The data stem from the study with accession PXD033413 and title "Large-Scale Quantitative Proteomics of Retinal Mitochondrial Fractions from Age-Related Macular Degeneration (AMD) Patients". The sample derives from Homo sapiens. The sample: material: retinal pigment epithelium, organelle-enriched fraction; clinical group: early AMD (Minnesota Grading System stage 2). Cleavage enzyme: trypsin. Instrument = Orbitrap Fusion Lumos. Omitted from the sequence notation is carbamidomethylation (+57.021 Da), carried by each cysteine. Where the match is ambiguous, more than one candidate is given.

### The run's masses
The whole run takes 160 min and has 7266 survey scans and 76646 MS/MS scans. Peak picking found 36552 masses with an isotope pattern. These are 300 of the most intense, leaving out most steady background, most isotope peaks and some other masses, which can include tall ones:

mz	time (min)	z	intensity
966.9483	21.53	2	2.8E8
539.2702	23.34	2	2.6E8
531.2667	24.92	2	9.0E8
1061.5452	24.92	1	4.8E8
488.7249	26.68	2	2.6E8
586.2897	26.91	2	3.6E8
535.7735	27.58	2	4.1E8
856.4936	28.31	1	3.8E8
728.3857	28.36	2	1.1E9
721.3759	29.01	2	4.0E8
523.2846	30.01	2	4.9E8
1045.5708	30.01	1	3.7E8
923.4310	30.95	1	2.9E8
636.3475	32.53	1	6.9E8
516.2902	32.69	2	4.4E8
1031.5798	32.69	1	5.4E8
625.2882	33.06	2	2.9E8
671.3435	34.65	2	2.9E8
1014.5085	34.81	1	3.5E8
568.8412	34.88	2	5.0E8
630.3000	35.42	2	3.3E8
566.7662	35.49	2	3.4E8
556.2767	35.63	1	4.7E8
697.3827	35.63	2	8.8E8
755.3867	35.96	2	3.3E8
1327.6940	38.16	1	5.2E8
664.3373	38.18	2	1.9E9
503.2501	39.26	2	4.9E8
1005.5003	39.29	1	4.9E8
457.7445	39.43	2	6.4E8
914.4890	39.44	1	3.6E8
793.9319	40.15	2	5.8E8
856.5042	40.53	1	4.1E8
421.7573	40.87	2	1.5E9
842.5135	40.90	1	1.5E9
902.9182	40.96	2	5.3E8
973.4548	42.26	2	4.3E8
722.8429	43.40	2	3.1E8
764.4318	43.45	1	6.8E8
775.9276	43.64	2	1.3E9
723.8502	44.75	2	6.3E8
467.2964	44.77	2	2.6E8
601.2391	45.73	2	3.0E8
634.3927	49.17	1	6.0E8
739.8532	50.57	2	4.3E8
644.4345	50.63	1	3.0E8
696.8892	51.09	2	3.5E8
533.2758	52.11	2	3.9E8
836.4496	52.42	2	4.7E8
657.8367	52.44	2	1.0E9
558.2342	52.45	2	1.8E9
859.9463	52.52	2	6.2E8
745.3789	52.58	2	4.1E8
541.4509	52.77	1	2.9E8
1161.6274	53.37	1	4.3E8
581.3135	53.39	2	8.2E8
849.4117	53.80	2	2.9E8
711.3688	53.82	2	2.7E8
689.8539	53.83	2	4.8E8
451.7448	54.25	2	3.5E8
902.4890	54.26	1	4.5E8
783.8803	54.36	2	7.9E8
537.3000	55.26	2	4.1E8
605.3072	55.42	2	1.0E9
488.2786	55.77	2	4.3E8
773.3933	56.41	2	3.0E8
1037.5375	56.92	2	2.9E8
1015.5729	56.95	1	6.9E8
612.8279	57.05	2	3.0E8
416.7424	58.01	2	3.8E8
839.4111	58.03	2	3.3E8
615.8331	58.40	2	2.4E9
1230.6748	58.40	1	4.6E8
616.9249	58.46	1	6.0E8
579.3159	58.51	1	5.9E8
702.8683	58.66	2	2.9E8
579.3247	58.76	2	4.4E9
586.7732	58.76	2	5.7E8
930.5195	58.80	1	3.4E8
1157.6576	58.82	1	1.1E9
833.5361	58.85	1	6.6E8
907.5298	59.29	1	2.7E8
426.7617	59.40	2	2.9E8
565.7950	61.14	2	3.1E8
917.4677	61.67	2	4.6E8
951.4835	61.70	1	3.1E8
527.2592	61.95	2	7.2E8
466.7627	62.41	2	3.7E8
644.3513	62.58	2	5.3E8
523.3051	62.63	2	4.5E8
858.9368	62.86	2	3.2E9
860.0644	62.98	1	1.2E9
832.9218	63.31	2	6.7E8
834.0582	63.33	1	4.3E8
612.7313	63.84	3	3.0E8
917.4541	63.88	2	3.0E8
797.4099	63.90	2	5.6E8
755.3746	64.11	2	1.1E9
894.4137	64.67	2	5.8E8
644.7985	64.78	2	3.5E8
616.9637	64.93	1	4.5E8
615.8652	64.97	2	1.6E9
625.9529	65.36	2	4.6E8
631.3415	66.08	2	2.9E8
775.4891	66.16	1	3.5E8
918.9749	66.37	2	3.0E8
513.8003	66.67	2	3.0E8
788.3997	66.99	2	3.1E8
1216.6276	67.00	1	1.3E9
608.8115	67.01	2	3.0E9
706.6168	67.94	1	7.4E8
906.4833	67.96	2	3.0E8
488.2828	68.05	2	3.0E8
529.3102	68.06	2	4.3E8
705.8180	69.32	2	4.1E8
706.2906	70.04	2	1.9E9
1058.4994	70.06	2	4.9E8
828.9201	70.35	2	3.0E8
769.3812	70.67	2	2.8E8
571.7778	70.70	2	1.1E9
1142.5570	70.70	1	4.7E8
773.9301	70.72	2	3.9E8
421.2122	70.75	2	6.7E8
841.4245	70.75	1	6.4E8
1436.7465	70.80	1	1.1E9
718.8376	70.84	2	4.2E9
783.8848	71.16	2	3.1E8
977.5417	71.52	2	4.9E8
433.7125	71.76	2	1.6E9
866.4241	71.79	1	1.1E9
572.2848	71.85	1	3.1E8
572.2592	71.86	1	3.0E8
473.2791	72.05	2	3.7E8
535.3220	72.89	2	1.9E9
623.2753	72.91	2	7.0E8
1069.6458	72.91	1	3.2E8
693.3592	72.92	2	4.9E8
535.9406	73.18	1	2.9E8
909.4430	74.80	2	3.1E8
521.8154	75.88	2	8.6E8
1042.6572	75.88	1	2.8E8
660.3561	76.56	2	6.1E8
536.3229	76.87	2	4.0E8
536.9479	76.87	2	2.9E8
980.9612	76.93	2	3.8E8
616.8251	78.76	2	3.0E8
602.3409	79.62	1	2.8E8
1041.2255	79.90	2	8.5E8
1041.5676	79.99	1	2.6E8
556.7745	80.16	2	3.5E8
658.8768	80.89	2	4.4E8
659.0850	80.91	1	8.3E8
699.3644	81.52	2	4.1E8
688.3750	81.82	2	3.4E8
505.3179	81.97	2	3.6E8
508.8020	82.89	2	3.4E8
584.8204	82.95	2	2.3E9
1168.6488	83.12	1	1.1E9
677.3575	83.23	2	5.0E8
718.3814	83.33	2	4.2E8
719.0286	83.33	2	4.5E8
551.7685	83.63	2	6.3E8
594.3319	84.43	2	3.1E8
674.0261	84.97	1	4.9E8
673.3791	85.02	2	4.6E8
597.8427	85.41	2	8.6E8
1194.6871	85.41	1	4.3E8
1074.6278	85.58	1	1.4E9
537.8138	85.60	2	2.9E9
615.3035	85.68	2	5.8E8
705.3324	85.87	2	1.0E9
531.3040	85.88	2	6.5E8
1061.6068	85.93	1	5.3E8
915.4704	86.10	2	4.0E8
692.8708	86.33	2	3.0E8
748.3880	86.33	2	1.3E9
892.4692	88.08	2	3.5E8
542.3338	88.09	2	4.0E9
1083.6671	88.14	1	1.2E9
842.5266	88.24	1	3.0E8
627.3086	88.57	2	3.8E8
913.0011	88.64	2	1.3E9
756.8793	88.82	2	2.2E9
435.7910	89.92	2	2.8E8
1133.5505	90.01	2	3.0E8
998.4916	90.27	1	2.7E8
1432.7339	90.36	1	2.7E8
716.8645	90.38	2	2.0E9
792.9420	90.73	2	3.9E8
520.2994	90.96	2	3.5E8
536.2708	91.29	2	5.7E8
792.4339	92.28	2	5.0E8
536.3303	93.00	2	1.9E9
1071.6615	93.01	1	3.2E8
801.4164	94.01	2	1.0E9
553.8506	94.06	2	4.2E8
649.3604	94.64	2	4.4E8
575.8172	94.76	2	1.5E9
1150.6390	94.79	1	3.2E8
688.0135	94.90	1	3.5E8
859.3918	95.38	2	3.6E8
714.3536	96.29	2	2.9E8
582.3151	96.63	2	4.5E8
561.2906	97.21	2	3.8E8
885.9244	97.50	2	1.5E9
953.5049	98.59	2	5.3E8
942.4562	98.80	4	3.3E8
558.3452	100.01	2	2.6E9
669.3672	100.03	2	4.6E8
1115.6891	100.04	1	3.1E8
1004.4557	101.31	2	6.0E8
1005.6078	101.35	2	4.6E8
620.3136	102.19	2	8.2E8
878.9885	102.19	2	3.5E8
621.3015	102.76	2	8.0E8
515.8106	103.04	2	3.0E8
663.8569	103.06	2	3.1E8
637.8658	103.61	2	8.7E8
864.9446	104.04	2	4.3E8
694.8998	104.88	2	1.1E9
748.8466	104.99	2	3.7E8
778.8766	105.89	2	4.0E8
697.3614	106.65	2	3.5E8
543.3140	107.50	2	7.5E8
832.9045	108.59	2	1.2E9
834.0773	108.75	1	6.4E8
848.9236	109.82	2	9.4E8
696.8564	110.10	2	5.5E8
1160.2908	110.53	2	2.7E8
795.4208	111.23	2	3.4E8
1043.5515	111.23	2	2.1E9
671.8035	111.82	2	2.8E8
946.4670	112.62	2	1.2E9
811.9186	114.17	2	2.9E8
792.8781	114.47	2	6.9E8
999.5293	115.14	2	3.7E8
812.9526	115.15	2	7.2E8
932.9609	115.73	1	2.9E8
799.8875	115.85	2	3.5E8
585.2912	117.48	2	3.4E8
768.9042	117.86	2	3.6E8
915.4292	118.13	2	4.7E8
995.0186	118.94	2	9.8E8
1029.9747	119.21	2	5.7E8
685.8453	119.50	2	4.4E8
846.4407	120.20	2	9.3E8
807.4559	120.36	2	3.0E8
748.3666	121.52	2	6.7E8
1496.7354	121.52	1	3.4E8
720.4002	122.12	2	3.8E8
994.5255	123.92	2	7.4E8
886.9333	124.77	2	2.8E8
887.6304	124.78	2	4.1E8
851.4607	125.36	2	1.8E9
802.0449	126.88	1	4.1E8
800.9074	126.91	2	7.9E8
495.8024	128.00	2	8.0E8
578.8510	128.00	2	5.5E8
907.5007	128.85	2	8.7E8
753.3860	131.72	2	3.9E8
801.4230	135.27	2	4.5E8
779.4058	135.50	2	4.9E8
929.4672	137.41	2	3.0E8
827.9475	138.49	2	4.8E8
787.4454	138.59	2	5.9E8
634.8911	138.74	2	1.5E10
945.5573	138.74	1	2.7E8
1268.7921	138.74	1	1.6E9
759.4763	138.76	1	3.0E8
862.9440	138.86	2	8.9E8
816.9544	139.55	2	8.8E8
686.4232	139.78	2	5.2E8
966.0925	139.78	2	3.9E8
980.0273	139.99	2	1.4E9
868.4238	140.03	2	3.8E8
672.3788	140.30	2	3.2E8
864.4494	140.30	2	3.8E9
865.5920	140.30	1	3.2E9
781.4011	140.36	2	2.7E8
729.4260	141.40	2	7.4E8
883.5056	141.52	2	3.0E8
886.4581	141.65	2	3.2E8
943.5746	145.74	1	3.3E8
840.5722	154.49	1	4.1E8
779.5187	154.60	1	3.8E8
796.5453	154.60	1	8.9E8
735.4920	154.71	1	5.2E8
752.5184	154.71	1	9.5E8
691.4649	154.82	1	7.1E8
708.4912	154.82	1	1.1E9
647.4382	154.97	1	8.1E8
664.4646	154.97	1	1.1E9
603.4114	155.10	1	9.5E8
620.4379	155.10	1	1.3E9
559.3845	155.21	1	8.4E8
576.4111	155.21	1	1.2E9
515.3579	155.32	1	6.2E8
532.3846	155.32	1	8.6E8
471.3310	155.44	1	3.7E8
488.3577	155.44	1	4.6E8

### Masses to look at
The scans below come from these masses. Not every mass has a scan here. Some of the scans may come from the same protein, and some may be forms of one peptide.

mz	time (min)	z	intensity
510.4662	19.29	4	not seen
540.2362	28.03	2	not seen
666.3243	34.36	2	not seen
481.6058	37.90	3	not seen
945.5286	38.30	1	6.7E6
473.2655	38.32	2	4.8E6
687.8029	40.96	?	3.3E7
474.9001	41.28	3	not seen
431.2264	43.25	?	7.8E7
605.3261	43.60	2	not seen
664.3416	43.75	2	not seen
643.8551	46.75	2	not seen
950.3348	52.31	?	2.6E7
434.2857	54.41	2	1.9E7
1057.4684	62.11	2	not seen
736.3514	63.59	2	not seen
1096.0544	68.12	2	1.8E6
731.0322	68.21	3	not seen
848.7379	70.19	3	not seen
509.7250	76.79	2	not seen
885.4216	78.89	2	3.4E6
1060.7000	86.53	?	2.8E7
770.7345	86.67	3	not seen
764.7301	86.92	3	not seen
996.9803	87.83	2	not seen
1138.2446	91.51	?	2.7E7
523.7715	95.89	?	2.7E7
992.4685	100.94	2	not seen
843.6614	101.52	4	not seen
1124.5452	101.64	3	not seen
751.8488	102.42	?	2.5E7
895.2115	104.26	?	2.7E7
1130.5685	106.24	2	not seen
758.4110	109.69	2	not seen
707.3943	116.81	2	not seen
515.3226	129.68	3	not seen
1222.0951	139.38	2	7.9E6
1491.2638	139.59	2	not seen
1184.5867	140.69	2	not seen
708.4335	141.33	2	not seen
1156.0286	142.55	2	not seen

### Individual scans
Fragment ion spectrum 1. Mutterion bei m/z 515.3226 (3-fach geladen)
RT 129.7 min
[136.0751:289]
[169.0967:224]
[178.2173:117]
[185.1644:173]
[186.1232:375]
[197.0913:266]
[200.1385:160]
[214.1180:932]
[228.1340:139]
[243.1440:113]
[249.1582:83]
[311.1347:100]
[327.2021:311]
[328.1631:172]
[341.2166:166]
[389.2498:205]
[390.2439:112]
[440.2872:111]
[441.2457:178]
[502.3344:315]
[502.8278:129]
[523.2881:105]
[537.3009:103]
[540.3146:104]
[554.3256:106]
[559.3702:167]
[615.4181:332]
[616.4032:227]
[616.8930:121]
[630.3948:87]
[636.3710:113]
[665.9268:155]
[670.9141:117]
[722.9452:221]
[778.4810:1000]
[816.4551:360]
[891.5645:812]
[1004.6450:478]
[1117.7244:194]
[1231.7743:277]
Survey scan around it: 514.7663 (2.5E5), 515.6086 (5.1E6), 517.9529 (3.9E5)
Sequence: VNVNLLIYLLNKK
Confidence: 99%
Fragment assignments:
136.0751  immonium Y
186.1232  a2
197.0913  b2-NH3
200.1385  internal NL-CO
214.1180  b2
228.1340  internal NL
243.1440  internal NK
327.2021  internal VNL
328.1631  internal NVN
341.2166  internal NLL
389.2498  y3
440.2872  internal VNLL
441.2457  internal NVNL
502.3344  y4
502.8278  y8²⁺
523.2881  b5-NH3
540.3146  b5
559.3702  y9²⁺
615.4181  y5
636.3710  b6-NH3
665.9268  y11²⁺
722.9452  y12²⁺
778.4810  y6
891.5645  y7
1004.6450  y8
1117.7244  y9
1231.7743  y10

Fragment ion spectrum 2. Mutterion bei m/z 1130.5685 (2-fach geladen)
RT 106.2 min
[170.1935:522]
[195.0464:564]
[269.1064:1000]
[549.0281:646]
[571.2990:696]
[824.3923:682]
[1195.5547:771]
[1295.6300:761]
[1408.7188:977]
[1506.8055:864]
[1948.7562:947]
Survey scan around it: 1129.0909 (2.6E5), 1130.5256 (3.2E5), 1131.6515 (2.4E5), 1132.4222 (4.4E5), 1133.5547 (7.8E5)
Sequence: HMIEEIVLVDDASERDFLK via the M+1 peak
Confidence: 60%
Fragment assignments:
269.1064  b2
1195.5547  y10
1506.8055  y13

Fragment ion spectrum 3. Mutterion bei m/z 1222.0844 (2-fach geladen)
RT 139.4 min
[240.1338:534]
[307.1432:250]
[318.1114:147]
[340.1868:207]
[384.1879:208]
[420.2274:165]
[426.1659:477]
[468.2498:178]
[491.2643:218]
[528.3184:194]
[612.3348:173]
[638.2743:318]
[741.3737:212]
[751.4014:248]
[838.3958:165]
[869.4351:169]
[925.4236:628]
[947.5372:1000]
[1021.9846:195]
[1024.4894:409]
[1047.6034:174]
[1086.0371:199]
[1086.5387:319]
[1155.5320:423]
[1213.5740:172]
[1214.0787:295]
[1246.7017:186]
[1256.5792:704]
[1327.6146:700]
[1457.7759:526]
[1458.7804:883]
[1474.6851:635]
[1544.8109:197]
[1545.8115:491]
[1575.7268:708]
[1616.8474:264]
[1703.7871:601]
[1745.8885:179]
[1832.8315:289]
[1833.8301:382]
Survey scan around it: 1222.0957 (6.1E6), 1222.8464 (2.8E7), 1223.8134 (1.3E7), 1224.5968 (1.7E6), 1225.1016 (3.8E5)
Sequence: FYDMAAEASPDAQVPVFLALCK
Confidence: 90%
Fragment assignments:
307.1432  y2
318.1114  internal DMA
420.2274  y3
426.1659  b3
491.2643  y4
528.3184  internal PVFLA
947.5372  y8
1213.5740  precursor-NH3²⁺
1214.0787  precursor-NH3²⁺ M+1
1457.7759  y13
1458.7804  y13 M+1
1544.8109  y14

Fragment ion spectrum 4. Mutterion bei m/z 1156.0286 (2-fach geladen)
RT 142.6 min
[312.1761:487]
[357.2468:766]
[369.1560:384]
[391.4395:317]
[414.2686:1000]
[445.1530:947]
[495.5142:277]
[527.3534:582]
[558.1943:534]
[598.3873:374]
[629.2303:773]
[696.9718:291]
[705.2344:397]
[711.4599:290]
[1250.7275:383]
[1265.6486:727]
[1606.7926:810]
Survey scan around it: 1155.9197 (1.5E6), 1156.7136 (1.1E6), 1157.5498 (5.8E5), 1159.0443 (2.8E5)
Sequence: (-17.03)-QMAMMEPMIGFAHGQINFFK
Confidence: 60%
Fragment assignments:
445.1530  b4
558.1943  b5-H2O
705.2344  b6
1265.6486  y11
1606.7926  y14

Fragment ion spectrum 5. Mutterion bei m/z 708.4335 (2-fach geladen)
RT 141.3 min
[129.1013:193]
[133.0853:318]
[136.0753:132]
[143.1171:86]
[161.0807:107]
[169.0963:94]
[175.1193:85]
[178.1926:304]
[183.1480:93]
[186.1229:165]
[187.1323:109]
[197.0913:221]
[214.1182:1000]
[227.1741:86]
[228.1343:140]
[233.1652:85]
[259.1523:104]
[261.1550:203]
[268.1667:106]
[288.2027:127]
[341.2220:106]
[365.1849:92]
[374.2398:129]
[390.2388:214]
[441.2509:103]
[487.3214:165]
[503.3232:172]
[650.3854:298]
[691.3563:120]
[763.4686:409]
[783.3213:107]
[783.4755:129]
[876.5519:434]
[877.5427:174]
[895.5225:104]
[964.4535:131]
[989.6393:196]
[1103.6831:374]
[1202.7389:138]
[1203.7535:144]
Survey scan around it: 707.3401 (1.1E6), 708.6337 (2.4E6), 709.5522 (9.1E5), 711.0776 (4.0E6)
Relative to scan 1, the neutral mass is about 128.09 Da lighter. Shared peaks include scan 1's b2. Moved by the same mass: that scan's y3 to 261.1550 (y2 here), y4 to 374.2398 (y3 here), y5 to 487.3214 (y4 here), y6 to 650.3854 (y5 here), y7 to 763.4686 (y6 here).
Sequence: VNVNLLIYLLNK
Confidence: 99%
Fragment assignments:
129.1013  y1-H2O
136.0753  immonium Y
186.1229  a2
197.0913  b2-NH3
214.1182  b2
227.1741  internal LL
228.1343  internal NL
261.1550  y2
374.2398  y3
390.2388  internal LIY
487.3214  y4
503.3232  internal LLIY
650.3854  y5
763.4686  y6
876.5519  y7
989.6393  y8
1103.6831  y9
1202.7389  y10

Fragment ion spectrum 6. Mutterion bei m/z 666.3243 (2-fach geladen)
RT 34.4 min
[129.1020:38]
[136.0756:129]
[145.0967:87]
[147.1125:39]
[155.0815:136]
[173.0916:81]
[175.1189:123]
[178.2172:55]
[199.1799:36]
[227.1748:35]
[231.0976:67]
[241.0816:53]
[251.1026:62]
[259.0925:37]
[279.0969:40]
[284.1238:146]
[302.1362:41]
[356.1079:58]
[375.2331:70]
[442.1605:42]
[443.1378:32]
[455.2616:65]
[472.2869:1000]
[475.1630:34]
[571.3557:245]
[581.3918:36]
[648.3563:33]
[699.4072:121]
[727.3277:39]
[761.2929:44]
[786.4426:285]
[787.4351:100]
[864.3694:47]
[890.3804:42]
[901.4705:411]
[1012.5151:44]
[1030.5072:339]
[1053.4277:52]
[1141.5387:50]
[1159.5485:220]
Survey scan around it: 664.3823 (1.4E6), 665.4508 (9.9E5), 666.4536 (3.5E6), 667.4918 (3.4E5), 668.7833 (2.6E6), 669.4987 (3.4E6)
Sequence: ATEEDSQVPSIR
Confidence: 99%
Fragment assignments:
145.0967  a2
155.0815  b2-H2O
173.0916  b2
175.1189  y1
231.0976  internal TE
241.0816  internal EE-H2O
259.0925  internal EE
284.1238  b3-H2O
302.1362  b3
375.2331  y3
455.2616  y4-NH3
472.2869  y4
475.1630  internal TEED
571.3557  y5
699.4072  y6
761.2929  b7
786.4426  y7
901.4705  y8
1012.5151  y9-H2O
1030.5072  y9
1141.5387  y10-H2O
1159.5485  y10

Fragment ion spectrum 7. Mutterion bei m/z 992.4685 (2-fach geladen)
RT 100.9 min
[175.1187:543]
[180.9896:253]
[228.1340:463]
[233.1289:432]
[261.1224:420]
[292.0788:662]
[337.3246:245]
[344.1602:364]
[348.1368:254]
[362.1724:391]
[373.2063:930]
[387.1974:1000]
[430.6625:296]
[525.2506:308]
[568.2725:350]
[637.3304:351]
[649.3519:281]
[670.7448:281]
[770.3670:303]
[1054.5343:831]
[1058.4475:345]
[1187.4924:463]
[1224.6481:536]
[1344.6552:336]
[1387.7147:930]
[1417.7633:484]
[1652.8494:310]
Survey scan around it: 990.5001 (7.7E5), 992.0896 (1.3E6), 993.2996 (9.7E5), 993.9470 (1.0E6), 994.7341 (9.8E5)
Sequence: LNLSQQLEAWQDDMHR
Confidence: 90%
Fragment assignments:
175.1187  y1
228.1340  b2
1058.4475  y8
1187.4924  y9

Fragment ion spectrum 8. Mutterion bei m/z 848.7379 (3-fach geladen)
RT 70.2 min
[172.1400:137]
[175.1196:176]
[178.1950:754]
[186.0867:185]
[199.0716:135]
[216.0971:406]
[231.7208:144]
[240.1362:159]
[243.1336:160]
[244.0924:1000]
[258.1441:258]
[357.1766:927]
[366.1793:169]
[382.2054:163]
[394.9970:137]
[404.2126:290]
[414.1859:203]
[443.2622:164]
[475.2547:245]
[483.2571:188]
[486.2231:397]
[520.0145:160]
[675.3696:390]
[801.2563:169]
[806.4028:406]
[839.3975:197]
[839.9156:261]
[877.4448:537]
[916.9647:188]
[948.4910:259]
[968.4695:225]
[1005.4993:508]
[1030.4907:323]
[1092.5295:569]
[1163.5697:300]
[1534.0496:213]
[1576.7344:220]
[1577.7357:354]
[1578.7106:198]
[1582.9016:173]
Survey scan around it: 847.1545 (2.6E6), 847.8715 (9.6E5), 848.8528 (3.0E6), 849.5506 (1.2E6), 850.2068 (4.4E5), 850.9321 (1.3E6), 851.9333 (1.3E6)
Sequence: NELEPEKQPMNAASGAAMSLAGAEK
Confidence: 99%
Fragment assignments:
186.0867  internal NA
216.0971  a2
243.1336  internal EL
244.0924  b2
258.1441  y2-H2O
357.1766  b3
404.2126  y4
475.2547  y5
483.2571  internal PEKQ
486.2231  b4
675.3696  y7
806.4028  y8
877.4448  y9
916.9647  y19²⁺
948.4910  y10
968.4695  b8
1005.4993  y11
1092.5295  y12
1163.5697  y13
1576.7344  y17
1577.7357  y17 M+1
1578.7106  b15-H2O

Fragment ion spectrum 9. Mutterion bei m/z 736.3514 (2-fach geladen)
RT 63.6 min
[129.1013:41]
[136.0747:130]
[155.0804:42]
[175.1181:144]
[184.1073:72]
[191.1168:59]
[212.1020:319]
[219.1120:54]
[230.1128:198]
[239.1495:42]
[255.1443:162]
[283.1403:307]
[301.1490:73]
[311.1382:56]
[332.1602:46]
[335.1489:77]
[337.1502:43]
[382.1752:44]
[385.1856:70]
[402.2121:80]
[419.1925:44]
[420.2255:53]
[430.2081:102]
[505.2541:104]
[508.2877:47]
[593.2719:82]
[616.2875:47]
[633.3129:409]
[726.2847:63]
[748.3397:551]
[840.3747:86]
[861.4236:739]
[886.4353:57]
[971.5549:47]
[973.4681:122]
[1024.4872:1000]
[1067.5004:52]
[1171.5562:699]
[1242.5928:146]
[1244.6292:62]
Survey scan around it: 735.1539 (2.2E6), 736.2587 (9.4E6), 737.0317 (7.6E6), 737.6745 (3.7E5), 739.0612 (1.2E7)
Sequence: AGTAFYIDQCAVR
Confidence: 99%
Fragment assignments:
136.0747  immonium Y
175.1181  y1
191.1168  internal AF-CO
212.1020  b3-H2O
219.1120  internal AF
230.1128  b3
283.1403  b4-H2O
301.1490  b4
311.1382  internal FY
382.1752  internal AFY
430.2081  b5-H2O
505.2541  y4
593.2719  b6-H2O
616.2875  y5-NH3
633.3129  y5
748.3397  y6
861.4236  y7
1024.4872  y8
1171.5562  y9
1242.5928  y10

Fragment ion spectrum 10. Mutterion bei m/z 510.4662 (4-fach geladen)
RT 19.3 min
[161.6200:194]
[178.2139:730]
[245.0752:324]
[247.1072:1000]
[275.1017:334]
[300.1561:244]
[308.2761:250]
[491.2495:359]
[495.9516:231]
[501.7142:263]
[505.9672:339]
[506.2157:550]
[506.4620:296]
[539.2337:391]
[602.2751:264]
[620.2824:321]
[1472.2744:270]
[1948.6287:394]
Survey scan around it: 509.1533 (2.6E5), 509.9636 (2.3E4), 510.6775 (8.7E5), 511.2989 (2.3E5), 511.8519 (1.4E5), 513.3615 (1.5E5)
Sequence: QYDEDGHTSEEKEGDATK
Confidence: 60%
Fragment assignments:
275.1017  b2-NH3
491.2495  y5
505.9672  precursor-H2O⁴⁺
506.2157  precursor-NH3⁴⁺
506.4620  precursor-NH3⁴⁺ M+1
602.2751  y6-H2O
620.2824  y6

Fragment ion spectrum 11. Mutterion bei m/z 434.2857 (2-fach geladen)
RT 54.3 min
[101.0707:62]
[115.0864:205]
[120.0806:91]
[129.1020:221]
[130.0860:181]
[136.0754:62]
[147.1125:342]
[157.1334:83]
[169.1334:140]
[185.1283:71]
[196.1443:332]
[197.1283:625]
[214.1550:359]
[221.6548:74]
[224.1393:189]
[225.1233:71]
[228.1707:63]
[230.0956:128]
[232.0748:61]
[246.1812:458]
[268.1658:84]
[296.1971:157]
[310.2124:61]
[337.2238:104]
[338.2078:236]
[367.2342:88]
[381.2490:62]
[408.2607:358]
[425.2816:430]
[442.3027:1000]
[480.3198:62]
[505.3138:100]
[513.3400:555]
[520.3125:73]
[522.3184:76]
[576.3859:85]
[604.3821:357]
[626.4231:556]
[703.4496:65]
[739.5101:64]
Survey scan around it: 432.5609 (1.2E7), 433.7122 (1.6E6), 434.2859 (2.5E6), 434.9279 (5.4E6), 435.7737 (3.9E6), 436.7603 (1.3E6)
Sequence: QILAPVVK
Confidence: 50%
Competing matches: QLLAPVVK (50%)
Fragment assignments for the first candidate:
101.0707  a1
129.1020  y1-H2O
130.0860  y1-NH3
147.1125  y1
157.1334  internal LA-CO
169.1334  internal PV-CO
185.1283  internal LA
197.1283  internal PV
214.1550  a2
221.6548  y4²⁺
224.1393  b2-H2O
225.1233  b2-NH3
228.1707  y2-H2O
246.1812  y2
268.1658  internal APV
296.1971  internal PVV
337.2238  b3-H2O
338.2078  b3-NH3
367.2342  internal APVV
381.2490  internal LAPV
408.2607  b4-H2O
425.2816  precursor-H2O²⁺
442.3027  y4
505.3138  b5-H2O
513.3400  y5
604.3821  b6-H2O
626.4231  y6
703.4496  b7-H2O
739.5101  y7

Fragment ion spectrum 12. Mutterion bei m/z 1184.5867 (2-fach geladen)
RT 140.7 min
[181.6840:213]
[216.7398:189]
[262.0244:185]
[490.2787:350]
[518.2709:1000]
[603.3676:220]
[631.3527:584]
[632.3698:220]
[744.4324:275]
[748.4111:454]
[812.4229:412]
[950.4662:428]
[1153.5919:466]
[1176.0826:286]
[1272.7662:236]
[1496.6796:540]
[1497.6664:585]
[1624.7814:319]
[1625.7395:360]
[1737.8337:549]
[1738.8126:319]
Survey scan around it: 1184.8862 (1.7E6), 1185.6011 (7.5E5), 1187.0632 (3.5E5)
Sequence: (-17.03)-QGVLHLLQSVNMDSDQFQLGR
Confidence: 90%
Fragment assignments:
490.2787  a5
518.2709  b5
631.3527  b6
744.4324  b7
748.4111  y6
950.4662  y8
1176.0826  precursor-NH3²⁺
1496.6796  y13
1737.8337  y15

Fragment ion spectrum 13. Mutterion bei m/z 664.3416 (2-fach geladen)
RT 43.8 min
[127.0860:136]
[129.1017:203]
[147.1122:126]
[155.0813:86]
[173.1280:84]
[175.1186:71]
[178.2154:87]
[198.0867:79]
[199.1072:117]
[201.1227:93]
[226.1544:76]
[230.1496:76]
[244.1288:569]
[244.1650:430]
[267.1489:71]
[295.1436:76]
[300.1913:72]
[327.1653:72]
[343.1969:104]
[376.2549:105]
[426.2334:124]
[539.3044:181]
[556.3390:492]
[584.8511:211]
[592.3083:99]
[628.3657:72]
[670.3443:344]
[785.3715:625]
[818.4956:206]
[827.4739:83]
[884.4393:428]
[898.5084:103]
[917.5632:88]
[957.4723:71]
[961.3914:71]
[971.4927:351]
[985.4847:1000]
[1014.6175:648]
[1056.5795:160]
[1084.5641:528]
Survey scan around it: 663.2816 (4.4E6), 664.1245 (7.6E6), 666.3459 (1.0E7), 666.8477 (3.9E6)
Sequence: SGVVTVDMGGHIR
Confidence: 99%
Fragment assignments:
173.1280  internal VT-CO
175.1186  y1
201.1227  internal VT
244.1288  b3
300.1913  internal VVT
327.1653  y6-NH3²⁺
343.1969  b4
426.2334  b5-H2O
539.3044  y5
670.3443  y6
785.3715  y7
884.4393  y8
985.4847  y9
1084.5641  y10

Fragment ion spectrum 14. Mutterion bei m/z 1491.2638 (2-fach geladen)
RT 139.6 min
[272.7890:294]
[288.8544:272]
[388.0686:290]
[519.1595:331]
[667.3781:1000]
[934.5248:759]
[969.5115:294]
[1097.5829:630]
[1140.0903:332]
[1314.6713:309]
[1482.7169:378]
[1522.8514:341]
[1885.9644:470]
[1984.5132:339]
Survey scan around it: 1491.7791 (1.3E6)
Sequence: KPEAQLPAVYPFAAAMYQNELFNLQK
Confidence: 60%
Fragment assignments:
667.3781  b6
934.5248  b9
1097.5829  b10

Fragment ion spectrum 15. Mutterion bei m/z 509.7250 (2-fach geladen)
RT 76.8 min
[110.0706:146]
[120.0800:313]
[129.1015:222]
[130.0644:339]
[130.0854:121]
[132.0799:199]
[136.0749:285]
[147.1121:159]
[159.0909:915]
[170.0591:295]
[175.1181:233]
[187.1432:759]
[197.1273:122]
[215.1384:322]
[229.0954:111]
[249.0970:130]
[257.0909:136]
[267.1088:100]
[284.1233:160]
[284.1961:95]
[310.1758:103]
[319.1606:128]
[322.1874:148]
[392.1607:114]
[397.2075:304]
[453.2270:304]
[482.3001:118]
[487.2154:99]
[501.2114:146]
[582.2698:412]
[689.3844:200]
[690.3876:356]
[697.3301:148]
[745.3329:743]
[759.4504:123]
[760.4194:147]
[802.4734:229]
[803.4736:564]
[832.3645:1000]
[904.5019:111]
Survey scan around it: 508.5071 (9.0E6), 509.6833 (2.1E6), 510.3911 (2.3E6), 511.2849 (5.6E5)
Sequence: WSYEMFR
Confidence: 99%
Fragment assignments:
120.0800  immonium F
136.0749  immonium Y
159.0909  immonium W
175.1181  y1
322.1874  y2
453.2270  y3
501.2114  precursor-NH3²⁺
582.2698  y4
745.3329  y5
832.3645  y6

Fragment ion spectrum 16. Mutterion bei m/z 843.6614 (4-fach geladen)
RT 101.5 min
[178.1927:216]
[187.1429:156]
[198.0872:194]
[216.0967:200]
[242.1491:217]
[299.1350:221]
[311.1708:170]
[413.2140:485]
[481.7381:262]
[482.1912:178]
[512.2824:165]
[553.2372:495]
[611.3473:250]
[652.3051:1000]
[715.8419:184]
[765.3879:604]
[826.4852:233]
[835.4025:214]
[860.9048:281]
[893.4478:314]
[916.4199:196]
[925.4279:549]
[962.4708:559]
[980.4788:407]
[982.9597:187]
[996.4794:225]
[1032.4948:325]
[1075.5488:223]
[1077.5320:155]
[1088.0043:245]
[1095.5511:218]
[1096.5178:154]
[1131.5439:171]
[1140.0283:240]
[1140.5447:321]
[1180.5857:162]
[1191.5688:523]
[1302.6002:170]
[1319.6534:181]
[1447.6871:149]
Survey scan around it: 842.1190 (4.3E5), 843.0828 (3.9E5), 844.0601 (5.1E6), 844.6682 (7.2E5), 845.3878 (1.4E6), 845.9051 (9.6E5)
Sequence: SEHQAVLQSLSQTIECLQQGGHEEGLVHEK
Confidence: 99%
Fragment assignments:
198.0872  internal QS-H2O
216.0967  internal QS
242.1491  internal LQ
413.2140  y3
481.7381  b9-H2O²⁺
512.2824  y4
553.2372  b5
652.3051  b6
715.8419  y13-NH3²⁺
765.3879  b7
860.9048  y15²⁺
893.4478  b8
916.4199  b25³⁺
925.4279  y16²⁺
962.4708  b9-H2O
980.4788  b9
1032.4948  y18²⁺
1075.5488  b10-H2O
1077.5320  y9
1088.0043  y19-NH3²⁺
1096.5178  y19²⁺
1140.0283  y20²⁺
1180.5857  b11
1191.5688  y11
1302.6002  y12-NH3
1447.6871  y13

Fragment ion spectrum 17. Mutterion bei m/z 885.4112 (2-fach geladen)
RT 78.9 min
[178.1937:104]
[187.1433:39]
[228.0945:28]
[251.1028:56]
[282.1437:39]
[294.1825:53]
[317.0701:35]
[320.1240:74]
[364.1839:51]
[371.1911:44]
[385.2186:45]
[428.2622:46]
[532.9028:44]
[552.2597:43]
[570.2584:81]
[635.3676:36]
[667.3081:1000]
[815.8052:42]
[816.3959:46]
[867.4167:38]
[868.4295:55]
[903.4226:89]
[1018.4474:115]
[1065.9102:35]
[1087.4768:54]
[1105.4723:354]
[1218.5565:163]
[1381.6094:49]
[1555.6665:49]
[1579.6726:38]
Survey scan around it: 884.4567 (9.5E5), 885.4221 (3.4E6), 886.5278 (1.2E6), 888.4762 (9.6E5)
Sequence: LTSSYLSDSGSTGEHTK
Confidence: 99%
Fragment assignments:
187.1433  a2
364.1839  internal SYL
371.1911  b4-H2O
385.2186  y3
552.2597  b5
816.3959  y8
867.4167  b8
903.4226  y9
1018.4474  y10
1087.4768  y11-H2O
1105.4723  y11
1218.5565  y12
1381.6094  y13
1555.6665  y15

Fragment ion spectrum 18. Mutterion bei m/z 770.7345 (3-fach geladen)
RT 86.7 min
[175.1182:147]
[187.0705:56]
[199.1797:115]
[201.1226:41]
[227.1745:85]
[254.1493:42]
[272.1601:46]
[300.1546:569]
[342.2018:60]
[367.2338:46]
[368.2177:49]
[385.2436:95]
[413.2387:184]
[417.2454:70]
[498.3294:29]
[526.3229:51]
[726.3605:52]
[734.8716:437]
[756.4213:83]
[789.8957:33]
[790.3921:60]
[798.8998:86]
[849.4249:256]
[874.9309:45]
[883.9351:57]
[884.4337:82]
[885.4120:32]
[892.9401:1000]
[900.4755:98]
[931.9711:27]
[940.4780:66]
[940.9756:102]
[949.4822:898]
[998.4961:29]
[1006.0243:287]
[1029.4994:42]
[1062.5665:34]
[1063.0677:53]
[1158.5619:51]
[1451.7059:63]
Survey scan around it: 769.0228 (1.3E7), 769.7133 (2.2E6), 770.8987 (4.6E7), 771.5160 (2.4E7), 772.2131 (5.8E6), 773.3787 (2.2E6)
Sequence: ADLLLSTQPGREEGSPLELER
Confidence: 99%
Fragment assignments:
175.1182  y1
187.0705  b2
199.1797  internal LL-CO
201.1226  internal LS
227.1745  internal LL
272.1601  a3
300.1546  b3
342.2018  internal DLL
385.2436  a4
413.2387  b4
417.2454  y3
498.3294  a5
526.3229  b5
726.3605  y13-NH3²⁺
734.8716  y13²⁺
756.4213  y6
789.8957  y14-H2O²⁺
790.3921  y14-NH3²⁺
798.8998  y14²⁺
849.4249  y15²⁺
883.9351  y16-H2O²⁺
884.4337  y16-NH3²⁺
892.9401  y16²⁺
900.4755  y8
940.4780  y17-H2O²⁺
940.9756  y17-NH3²⁺
949.4822  y17²⁺
1006.0243  y18²⁺
1062.5665  y19²⁺
1063.0677  y19²⁺ M+1
1158.5619  y10
1451.7059  y13-NH3

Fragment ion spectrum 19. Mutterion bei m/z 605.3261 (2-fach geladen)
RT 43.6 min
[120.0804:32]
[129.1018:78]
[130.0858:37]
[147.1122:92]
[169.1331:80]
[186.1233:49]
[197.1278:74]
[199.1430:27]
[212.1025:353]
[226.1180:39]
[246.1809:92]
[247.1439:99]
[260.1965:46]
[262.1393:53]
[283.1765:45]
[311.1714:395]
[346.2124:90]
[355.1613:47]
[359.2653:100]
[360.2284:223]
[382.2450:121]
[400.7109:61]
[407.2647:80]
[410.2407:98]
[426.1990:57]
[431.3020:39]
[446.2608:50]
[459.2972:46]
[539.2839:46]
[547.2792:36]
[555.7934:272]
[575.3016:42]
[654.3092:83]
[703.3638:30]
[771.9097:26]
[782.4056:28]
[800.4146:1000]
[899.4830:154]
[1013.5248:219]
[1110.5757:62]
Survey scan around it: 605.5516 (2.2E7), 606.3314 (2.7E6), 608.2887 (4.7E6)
Sequence: VPNVPQEALDK
Confidence: 99%
Fragment assignments:
129.1018  y1-H2O
130.0858  y1-NH3
147.1122  y1
169.1331  a2
197.1278  b2
212.1025  internal PN
226.1180  internal PQ
262.1393  y2
283.1765  a3
311.1714  b3
355.1613  internal PQE
382.2450  a4
400.7109  y7²⁺
410.2407  b4
426.1990  internal PQEA
446.2608  y4
539.2839  internal PQEAL
547.2792  y10-NH3²⁺
555.7934  y10²⁺
575.3016  y5
654.3092  internal PQEALD
703.3638  y6
782.4056  y7-H2O
800.4146  y7
899.4830  y8
1013.5248  y9
1110.5757  y10

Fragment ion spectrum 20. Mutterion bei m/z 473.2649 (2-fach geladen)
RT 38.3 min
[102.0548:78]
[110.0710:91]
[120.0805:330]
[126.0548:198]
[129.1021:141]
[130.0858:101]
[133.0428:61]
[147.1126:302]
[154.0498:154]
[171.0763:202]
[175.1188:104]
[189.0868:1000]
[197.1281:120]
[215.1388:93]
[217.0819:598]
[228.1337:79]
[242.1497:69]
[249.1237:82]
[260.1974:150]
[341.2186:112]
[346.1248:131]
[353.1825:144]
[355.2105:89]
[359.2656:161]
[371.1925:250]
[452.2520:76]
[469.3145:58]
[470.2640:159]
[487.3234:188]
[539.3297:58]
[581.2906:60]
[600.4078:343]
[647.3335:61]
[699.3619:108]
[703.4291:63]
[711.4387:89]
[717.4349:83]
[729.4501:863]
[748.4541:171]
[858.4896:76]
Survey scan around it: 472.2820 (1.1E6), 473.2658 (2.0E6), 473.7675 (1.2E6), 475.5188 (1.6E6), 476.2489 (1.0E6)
Sequence: SEEIQVIK
Confidence: 99%
Fragment assignments:
102.0548  immonium E
129.1021  y1-H2O
130.0858  y1-NH3
147.1126  y1
189.0868  a2
217.0819  b2
228.1337  internal QV
242.1497  internal IQ
260.1974  y2
341.2186  internal IQV
346.1248  b3
353.1825  internal EIQ-H2O
359.2656  y3
371.1925  internal EIQ
469.3145  y4-H2O
470.2640  internal EIQV
487.3234  y4
600.4078  y5
711.4387  y6-H2O
729.4501  y6
858.4896  y7

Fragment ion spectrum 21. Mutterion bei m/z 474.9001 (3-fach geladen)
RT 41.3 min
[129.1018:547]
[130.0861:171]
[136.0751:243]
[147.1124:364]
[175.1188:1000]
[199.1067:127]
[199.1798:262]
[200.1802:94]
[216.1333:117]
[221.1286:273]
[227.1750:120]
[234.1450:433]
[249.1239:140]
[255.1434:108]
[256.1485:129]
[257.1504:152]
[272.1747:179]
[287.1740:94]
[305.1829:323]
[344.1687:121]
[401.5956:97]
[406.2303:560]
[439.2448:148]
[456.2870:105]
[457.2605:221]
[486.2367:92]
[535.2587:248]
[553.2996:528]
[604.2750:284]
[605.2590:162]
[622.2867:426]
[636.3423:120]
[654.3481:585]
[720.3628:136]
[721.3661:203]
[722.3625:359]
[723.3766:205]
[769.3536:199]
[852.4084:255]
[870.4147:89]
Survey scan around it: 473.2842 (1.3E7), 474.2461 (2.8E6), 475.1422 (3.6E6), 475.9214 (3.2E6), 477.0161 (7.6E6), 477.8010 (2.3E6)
Sequence: KQYDSFTFTASK
Confidence: 99%
Fragment assignments:
129.1018  y1-H2O
130.0861  y1-NH3
136.0751  immonium Y
147.1124  y1
216.1333  y2-H2O
221.1286  internal FT-CO
234.1450  y2
249.1239  internal FT
287.1740  y3-H2O
305.1829  y3
406.2303  y4
535.2587  b4
553.2996  y5
604.2750  b5-H2O
605.2590  b5-NH3
622.2867  b5
636.3423  y6-H2O
654.3481  y6
769.3536  b6

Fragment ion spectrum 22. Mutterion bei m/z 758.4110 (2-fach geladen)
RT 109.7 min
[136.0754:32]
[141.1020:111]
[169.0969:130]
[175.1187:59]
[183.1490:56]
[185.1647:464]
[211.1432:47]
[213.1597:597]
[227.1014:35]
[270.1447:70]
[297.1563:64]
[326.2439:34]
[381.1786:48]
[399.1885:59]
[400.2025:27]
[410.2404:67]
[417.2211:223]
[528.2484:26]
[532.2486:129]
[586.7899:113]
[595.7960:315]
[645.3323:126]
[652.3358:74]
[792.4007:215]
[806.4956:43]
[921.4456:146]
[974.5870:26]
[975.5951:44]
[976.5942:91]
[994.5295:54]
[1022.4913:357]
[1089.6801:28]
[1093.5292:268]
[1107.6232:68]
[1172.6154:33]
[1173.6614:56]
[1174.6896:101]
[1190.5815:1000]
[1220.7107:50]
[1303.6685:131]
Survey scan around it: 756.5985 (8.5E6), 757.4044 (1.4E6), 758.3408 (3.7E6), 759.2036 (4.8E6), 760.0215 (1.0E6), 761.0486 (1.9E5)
Sequence: IVLPATEFLDQNR
Confidence: 99%
Fragment assignments:
141.1020  internal PA-CO
169.0969  internal PA
175.1187  y1
183.1490  internal LP-CO
185.1647  a2
211.1432  internal LP
213.1597  b2
270.1447  internal PAT
326.2439  b3
399.1885  internal PATE
417.2211  y3
532.2486  y4
586.7899  y10-H2O²⁺
595.7960  y10²⁺
645.3323  y5
652.3358  y11²⁺
792.4007  y6
921.4456  y7
1022.4913  y8
1093.5292  y9
1190.5815  y10
1303.6685  y11

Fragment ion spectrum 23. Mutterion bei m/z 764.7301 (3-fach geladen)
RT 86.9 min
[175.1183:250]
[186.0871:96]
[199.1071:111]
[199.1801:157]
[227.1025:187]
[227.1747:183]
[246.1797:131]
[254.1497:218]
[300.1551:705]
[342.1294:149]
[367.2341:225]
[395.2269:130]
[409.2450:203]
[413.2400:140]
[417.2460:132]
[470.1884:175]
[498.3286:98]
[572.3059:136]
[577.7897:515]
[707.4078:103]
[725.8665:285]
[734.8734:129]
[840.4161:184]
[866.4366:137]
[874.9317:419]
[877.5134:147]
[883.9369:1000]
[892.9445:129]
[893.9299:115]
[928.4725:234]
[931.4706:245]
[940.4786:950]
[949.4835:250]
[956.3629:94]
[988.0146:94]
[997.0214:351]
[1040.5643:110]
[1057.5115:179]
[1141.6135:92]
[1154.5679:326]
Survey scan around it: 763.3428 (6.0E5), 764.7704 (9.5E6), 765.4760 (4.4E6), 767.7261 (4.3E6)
Sequence: not identified

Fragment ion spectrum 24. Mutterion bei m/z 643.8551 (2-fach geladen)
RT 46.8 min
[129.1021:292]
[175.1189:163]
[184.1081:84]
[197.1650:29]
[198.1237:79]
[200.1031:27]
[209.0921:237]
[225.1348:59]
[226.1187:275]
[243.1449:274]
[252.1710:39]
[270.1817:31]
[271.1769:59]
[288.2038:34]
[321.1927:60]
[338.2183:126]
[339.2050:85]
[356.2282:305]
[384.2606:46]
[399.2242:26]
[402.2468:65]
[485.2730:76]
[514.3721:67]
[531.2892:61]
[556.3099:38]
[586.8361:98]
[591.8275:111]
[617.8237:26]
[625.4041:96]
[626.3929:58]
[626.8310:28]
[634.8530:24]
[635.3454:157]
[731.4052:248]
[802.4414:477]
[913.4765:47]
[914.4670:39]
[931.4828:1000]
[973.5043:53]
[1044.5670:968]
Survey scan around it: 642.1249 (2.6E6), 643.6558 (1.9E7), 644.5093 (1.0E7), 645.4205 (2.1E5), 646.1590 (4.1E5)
Sequence: NKLEASIENLR
Confidence: 99%
Fragment assignments:
175.1189  y1
225.1348  b2-H2O
226.1187  b2-NH3
243.1449  b2
271.1769  y2-NH3
288.2038  y2
338.2183  b3-H2O
339.2050  b3-NH3
356.2282  b3
402.2468  y3
485.2730  b4
531.2892  y4
556.3099  b5
586.8361  y10²⁺
634.8530  precursor-H2O²⁺
635.3454  precursor-NH3²⁺
731.4052  y6
802.4414  y7
913.4765  y8-H2O
914.4670  y8-NH3
931.4828  y8
1044.5670  y9

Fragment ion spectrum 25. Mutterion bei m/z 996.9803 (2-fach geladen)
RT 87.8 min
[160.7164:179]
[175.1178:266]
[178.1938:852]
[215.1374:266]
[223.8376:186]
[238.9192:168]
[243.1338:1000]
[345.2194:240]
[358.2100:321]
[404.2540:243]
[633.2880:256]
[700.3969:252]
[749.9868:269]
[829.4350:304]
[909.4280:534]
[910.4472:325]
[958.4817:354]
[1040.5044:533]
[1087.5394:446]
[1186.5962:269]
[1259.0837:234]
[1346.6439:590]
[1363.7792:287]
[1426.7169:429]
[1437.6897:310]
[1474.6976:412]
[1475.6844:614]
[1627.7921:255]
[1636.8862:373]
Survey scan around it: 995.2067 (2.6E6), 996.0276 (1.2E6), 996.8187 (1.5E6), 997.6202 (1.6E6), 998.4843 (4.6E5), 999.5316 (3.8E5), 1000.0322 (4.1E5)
Sequence: LELYGACVEEEGALTGGPK
Confidence: 99%
Fragment assignments:
215.1374  a2
243.1338  b2
358.2100  y4
700.3969  y8
829.4350  y9
958.4817  y10
1087.5394  y11
1186.5962  y12
1346.6439  y13
1474.6976  y15

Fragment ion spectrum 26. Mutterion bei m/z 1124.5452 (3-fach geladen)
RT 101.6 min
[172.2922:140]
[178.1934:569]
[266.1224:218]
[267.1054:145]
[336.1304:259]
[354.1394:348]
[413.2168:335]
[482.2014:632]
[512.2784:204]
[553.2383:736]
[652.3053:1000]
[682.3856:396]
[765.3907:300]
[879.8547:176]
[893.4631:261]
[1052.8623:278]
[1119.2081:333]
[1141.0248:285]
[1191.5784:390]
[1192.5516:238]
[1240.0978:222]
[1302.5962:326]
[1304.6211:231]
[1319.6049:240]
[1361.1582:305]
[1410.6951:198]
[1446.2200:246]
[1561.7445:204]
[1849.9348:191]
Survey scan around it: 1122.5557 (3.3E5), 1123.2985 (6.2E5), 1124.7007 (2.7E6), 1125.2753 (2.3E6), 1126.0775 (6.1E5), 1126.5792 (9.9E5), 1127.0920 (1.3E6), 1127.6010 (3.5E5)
The same neutral mass as scan 16, in a different charge state and at about the same time. Shared peaks include scan 16's b5, b6, b7, y3, y4 and y11.
Sequence: SEHQAVLQSLSQTIECLQQGGHEEGLVHEK
Confidence: 90%
Fragment assignments:
336.1304  b3-H2O
354.1394  b3
413.2168  y3
482.2014  b4
512.2784  y4
553.2383  b5
652.3053  b6
682.3856  y6
765.3907  b7
1191.5784  y11
1240.0978  y22²⁺
1302.5962  y12-NH3

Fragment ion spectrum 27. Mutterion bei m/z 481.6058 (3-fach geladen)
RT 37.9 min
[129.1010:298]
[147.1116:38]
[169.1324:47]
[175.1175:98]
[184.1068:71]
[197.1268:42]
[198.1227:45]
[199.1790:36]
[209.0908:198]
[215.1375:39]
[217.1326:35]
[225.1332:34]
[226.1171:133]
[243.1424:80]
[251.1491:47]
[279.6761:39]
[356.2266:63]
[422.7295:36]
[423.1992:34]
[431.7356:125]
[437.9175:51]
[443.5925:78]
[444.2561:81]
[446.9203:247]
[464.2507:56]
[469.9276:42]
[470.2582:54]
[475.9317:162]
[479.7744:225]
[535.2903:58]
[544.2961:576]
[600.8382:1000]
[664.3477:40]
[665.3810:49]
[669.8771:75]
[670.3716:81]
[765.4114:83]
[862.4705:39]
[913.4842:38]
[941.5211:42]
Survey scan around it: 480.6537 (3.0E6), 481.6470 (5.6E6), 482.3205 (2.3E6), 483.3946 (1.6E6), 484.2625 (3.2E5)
Against scan 24, this peptide measures about 156.10 Da heavier. Shared peaks include scan 24's b2, b3 and y1.
Sequence: NKLEASIENLRR
Confidence: 99%
Fragment assignments:
175.1175  y1
225.1332  b2-H2O
226.1171  b2-NH3
243.1424  b2
279.6761  y4²⁺
356.2266  b3
443.5925  y11³⁺
444.2561  y7²⁺
470.2582  internal IENL
475.9317  precursor-NH3³⁺
479.7744  y8²⁺
535.2903  y9-H2O²⁺
544.2961  y9²⁺
600.8382  y10²⁺
941.5211  y8-NH3

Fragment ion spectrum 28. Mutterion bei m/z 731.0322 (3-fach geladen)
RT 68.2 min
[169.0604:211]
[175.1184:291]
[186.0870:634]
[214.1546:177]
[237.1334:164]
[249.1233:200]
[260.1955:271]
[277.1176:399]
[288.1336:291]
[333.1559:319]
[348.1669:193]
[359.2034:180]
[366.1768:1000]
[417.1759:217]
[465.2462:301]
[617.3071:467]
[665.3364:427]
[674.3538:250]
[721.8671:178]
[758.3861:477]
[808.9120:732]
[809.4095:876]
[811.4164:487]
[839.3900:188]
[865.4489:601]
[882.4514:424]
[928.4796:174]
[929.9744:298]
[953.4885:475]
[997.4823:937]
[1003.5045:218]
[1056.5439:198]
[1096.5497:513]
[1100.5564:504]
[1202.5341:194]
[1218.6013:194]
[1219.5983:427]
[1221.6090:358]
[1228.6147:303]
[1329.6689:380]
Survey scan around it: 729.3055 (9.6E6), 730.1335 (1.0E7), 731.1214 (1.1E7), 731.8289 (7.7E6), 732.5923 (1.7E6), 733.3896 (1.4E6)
Sequence: ANFELTSVTQFAAHQENKR
Confidence: 99%
Fragment assignments:
169.0604  b2-NH3
175.1184  y1
186.0870  b2
249.1233  internal FE-CO
277.1176  internal FE
333.1559  b3
665.3364  y11²⁺
674.3538  y5
758.3861  y13²⁺
808.9120  y14²⁺
809.4095  y14²⁺ M+1
811.4164  y6
865.4489  y15²⁺
882.4514  y7
929.9744  y16²⁺
953.4885  y8
1003.5045  y17²⁺
1100.5564  y9
1228.6147  y10
1329.6689  y11

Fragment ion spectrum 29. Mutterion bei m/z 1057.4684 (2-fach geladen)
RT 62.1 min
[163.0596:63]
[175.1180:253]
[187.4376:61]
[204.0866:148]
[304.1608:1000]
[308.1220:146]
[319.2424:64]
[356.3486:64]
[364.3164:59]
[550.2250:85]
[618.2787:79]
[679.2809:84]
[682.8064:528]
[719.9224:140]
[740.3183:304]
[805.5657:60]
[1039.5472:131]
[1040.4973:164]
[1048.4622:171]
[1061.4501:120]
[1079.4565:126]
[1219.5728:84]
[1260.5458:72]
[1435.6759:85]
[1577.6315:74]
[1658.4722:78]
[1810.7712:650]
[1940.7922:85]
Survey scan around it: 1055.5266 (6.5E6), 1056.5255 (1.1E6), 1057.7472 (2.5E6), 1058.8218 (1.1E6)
Sequence: YGSIVDDERLSAEEMDER
Confidence: 99%
Fragment assignments:
175.1180  y1
304.1608  y2
308.1220  b3
550.2250  y4
618.2787  y10²⁺
682.8064  y11²⁺
740.3183  y12²⁺
1048.4622  precursor-H2O²⁺
1061.4501  y9-H2O
1079.4565  y9
1435.6759  b13
1577.6315  y13-NH3
1810.7712  b16

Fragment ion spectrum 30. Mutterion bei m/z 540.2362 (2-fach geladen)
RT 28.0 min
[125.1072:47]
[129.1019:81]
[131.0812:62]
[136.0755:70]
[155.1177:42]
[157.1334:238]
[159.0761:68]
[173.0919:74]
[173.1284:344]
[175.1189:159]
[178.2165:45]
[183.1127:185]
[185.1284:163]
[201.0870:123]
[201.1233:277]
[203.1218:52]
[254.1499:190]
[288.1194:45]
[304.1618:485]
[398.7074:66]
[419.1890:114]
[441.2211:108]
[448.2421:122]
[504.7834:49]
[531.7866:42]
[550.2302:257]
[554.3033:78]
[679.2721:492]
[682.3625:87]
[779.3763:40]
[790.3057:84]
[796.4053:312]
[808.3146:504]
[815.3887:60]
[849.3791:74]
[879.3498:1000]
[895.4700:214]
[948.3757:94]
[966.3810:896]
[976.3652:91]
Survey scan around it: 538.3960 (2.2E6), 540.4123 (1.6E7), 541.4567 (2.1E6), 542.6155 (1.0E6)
Against scan 29, the neutral mass is about 1034.46 Da lighter. Shared peaks include scan 29's y1, y2 and y4.
Sequence: LSAEEMDER
Confidence: 99%
Fragment assignments:
131.0812  internal SA-CO
159.0761  internal SA
173.0919  internal AE-CO
173.1284  a2
175.1189  y1
183.1127  b2-H2O
201.0870  internal AE
201.1233  b2
254.1499  b3-H2O
288.1194  internal SAE
304.1618  y2
419.1890  y3
550.2302  y4
679.2721  y5
790.3057  y6-H2O
808.3146  y6
879.3498  y7
948.3757  y8-H2O
966.3810  y8
Likely co-fragmented peptide: ALVNQLHER, 2+, precursor 540.30. Ions: b2 185.1284, y3 441.2211, y4 554.3033, y5 682.3625, y6 796.4053, y7 895.4700

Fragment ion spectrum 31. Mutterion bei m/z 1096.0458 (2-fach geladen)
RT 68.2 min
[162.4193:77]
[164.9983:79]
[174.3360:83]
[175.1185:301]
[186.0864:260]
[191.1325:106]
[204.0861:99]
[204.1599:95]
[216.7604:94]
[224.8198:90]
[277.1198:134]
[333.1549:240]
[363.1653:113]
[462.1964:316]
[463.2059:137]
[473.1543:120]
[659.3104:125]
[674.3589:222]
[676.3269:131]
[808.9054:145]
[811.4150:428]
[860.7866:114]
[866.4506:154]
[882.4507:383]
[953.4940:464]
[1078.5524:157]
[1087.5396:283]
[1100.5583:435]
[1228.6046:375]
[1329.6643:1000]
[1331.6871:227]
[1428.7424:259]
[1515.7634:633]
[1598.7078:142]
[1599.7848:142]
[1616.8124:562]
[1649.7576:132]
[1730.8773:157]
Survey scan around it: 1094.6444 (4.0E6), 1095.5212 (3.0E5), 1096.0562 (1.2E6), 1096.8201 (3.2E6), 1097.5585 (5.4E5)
Same neutral mass as scan 28, at another charge and at about the same time. The peaks in common include scan 28's y5, y6, y7, y8, y9, y10, y11 and y14²⁺.
Sequence: ANFELTSVTQFAAHQENKR
Confidence: 99%
Fragment assignments:
175.1185  y1
186.0864  b2
277.1198  internal FE
333.1549  b3
462.1964  b4
674.3589  y5
676.3269  b6
808.9054  y14²⁺
811.4150  y6
882.4507  y7
953.4940  y8
1087.5396  precursor-NH3²⁺
1100.5583  y9
1228.6046  y10
1329.6643  y11
1428.7424  y12
1515.7634  y13
1599.7848  y14-NH3
1616.8124  y14

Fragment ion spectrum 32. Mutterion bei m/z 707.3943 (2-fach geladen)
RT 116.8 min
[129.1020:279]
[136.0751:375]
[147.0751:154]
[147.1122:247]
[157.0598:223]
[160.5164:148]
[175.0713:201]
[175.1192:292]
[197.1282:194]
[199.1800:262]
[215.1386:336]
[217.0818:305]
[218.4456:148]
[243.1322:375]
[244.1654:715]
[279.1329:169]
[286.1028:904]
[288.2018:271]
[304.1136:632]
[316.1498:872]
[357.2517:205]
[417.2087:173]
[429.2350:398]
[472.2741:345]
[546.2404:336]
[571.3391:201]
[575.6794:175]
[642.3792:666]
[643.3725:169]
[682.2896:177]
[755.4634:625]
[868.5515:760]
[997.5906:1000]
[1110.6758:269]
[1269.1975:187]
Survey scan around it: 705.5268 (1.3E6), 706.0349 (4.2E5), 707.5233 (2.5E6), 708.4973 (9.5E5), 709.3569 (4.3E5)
Sequence: SSEIEILAVDLPK
Confidence: 99%
Fragment assignments:
129.1020  y1-H2O
147.0751  a2
147.1122  y1
157.0598  b2-H2O
175.0713  b2
215.1386  internal EI-CO
217.0818  internal SE
243.1322  internal EI
244.1654  y2
286.1028  b3-H2O
304.1136  b3
357.2517  y3
472.2741  y4
546.2404  b5
571.3391  y5
642.3792  y6
755.4634  y7
868.5515  y8
997.5906  y9
1110.6758  y10

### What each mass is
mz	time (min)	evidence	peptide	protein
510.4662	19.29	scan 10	QYDEDGHTSEEKEGDATK (uncertain)	KLC4, if the peptide is right
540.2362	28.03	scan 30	LSAEEMDER	IQGAP2
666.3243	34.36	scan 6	ATEEDSQVPSIR	GALNT1
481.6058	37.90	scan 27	NKLEASIENLRR	IQGAP2
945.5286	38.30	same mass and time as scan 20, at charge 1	SEEIQVIK	VWA8
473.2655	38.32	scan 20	SEEIQVIK	VWA8
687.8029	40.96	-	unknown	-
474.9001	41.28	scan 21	KQYDSFTFTASK	TMED7 (or a close relative)
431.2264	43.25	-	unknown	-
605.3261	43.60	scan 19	VPNVPQEALDK	VWA8
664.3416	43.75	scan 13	SGVVTVDMGGHIR	VWA8
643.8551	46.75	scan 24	NKLEASIENLR	IQGAP2
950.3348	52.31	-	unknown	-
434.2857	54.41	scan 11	QILAPVVK (I or L uncertain)	IQGAP2 (or a close relative)
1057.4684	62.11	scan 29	YGSIVDDERLSAEEMDER	IQGAP2
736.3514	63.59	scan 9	AGTAFYIDQCAVR	VWA8
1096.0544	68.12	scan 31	ANFELTSVTQFAAHQENKR	APPL2
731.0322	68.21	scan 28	ANFELTSVTQFAAHQENKR	APPL2
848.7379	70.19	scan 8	NELEPEKQPMNAASGAAMSLAGAEK	SLC3A2
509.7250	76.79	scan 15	WSYEMFR	ACACA
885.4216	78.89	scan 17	LTSSYLSDSGSTGEHTK	SLC3A2
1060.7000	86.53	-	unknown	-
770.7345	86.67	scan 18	ADLLLSTQPGREEGSPLELER	SLC3A2
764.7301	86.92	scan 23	unknown	-
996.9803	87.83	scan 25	LELYGACVEEEGALTGGPK	RTKN
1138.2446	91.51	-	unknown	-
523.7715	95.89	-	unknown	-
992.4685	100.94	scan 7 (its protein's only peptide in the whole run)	LNLSQQLEAWQDDMHR	BICDL1 (rests on one peptide)
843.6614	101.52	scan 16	SEHQAVLQSLSQTIECLQQGGHEEGLVHEK	KLC4
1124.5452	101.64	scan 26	SEHQAVLQSLSQTIECLQQGGHEEGLVHEK	KLC4
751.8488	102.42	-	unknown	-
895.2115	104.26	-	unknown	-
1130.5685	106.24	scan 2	HMIEEIVLVDDASERDFLK via the M+1 peak (uncertain)	GALNT1, if the peptide is right
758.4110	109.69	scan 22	IVLPATEFLDQNR	APPL2
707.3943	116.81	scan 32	SSEIEILAVDLPK	EIF2AK4
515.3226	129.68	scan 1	VNVNLLIYLLNKK	IQGAP2
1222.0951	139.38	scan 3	FYDMAAEASPDAQVPVFLALCK	SEL1L
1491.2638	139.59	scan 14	KPEAQLPAVYPFAAAMYQNELFNLQK (uncertain)	IQGAP2, if the peptide is right
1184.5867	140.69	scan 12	(-17.03)-QGVLHLLQSVNMDSDQFQLGR	MYO1E
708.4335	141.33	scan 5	VNVNLLIYLLNK	IQGAP2
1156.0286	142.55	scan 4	(-17.03)-QMAMMEPMIGFAHGQINFFK (uncertain)	APPL2, if the peptide is right

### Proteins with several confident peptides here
- Scans 1, 5, 11, 24, 27, 29 and 30: 7 peptides of Ras GTPase-activating-like protein IQGAP2 (IQGAP2, Q13576). These scans cover residues 14-31, 983-990, 1042-1053 and 1559-1571 of its 1575 residues. 1 of the peptides could also come from a close relative. Scan 14 may belong here too.
- Scans 8, 17 and 18: 3 peptides of Amino acid transporter heavy chain SLC3A2 (SLC3A2, P08195). These scans cover residues 116-140, 400-416 and 593-613 of its 630 residues.
- Scans 9, 13, 19 and 20: 4 peptides of von Willebrand factor A domain-containing protein 8 (VWA8, A3KMH1). These scans cover residues 153-165, 614-621, 624-634 and 1497-1509 of its 1905 residues.
- Scans 22, 28 and 31: 2 peptides of DCC-interacting protein 13-beta (APPL2, Q8NEU8). These scans cover residues 454-466 and 556-574 of its 664 residues. Scan 4 may belong here too.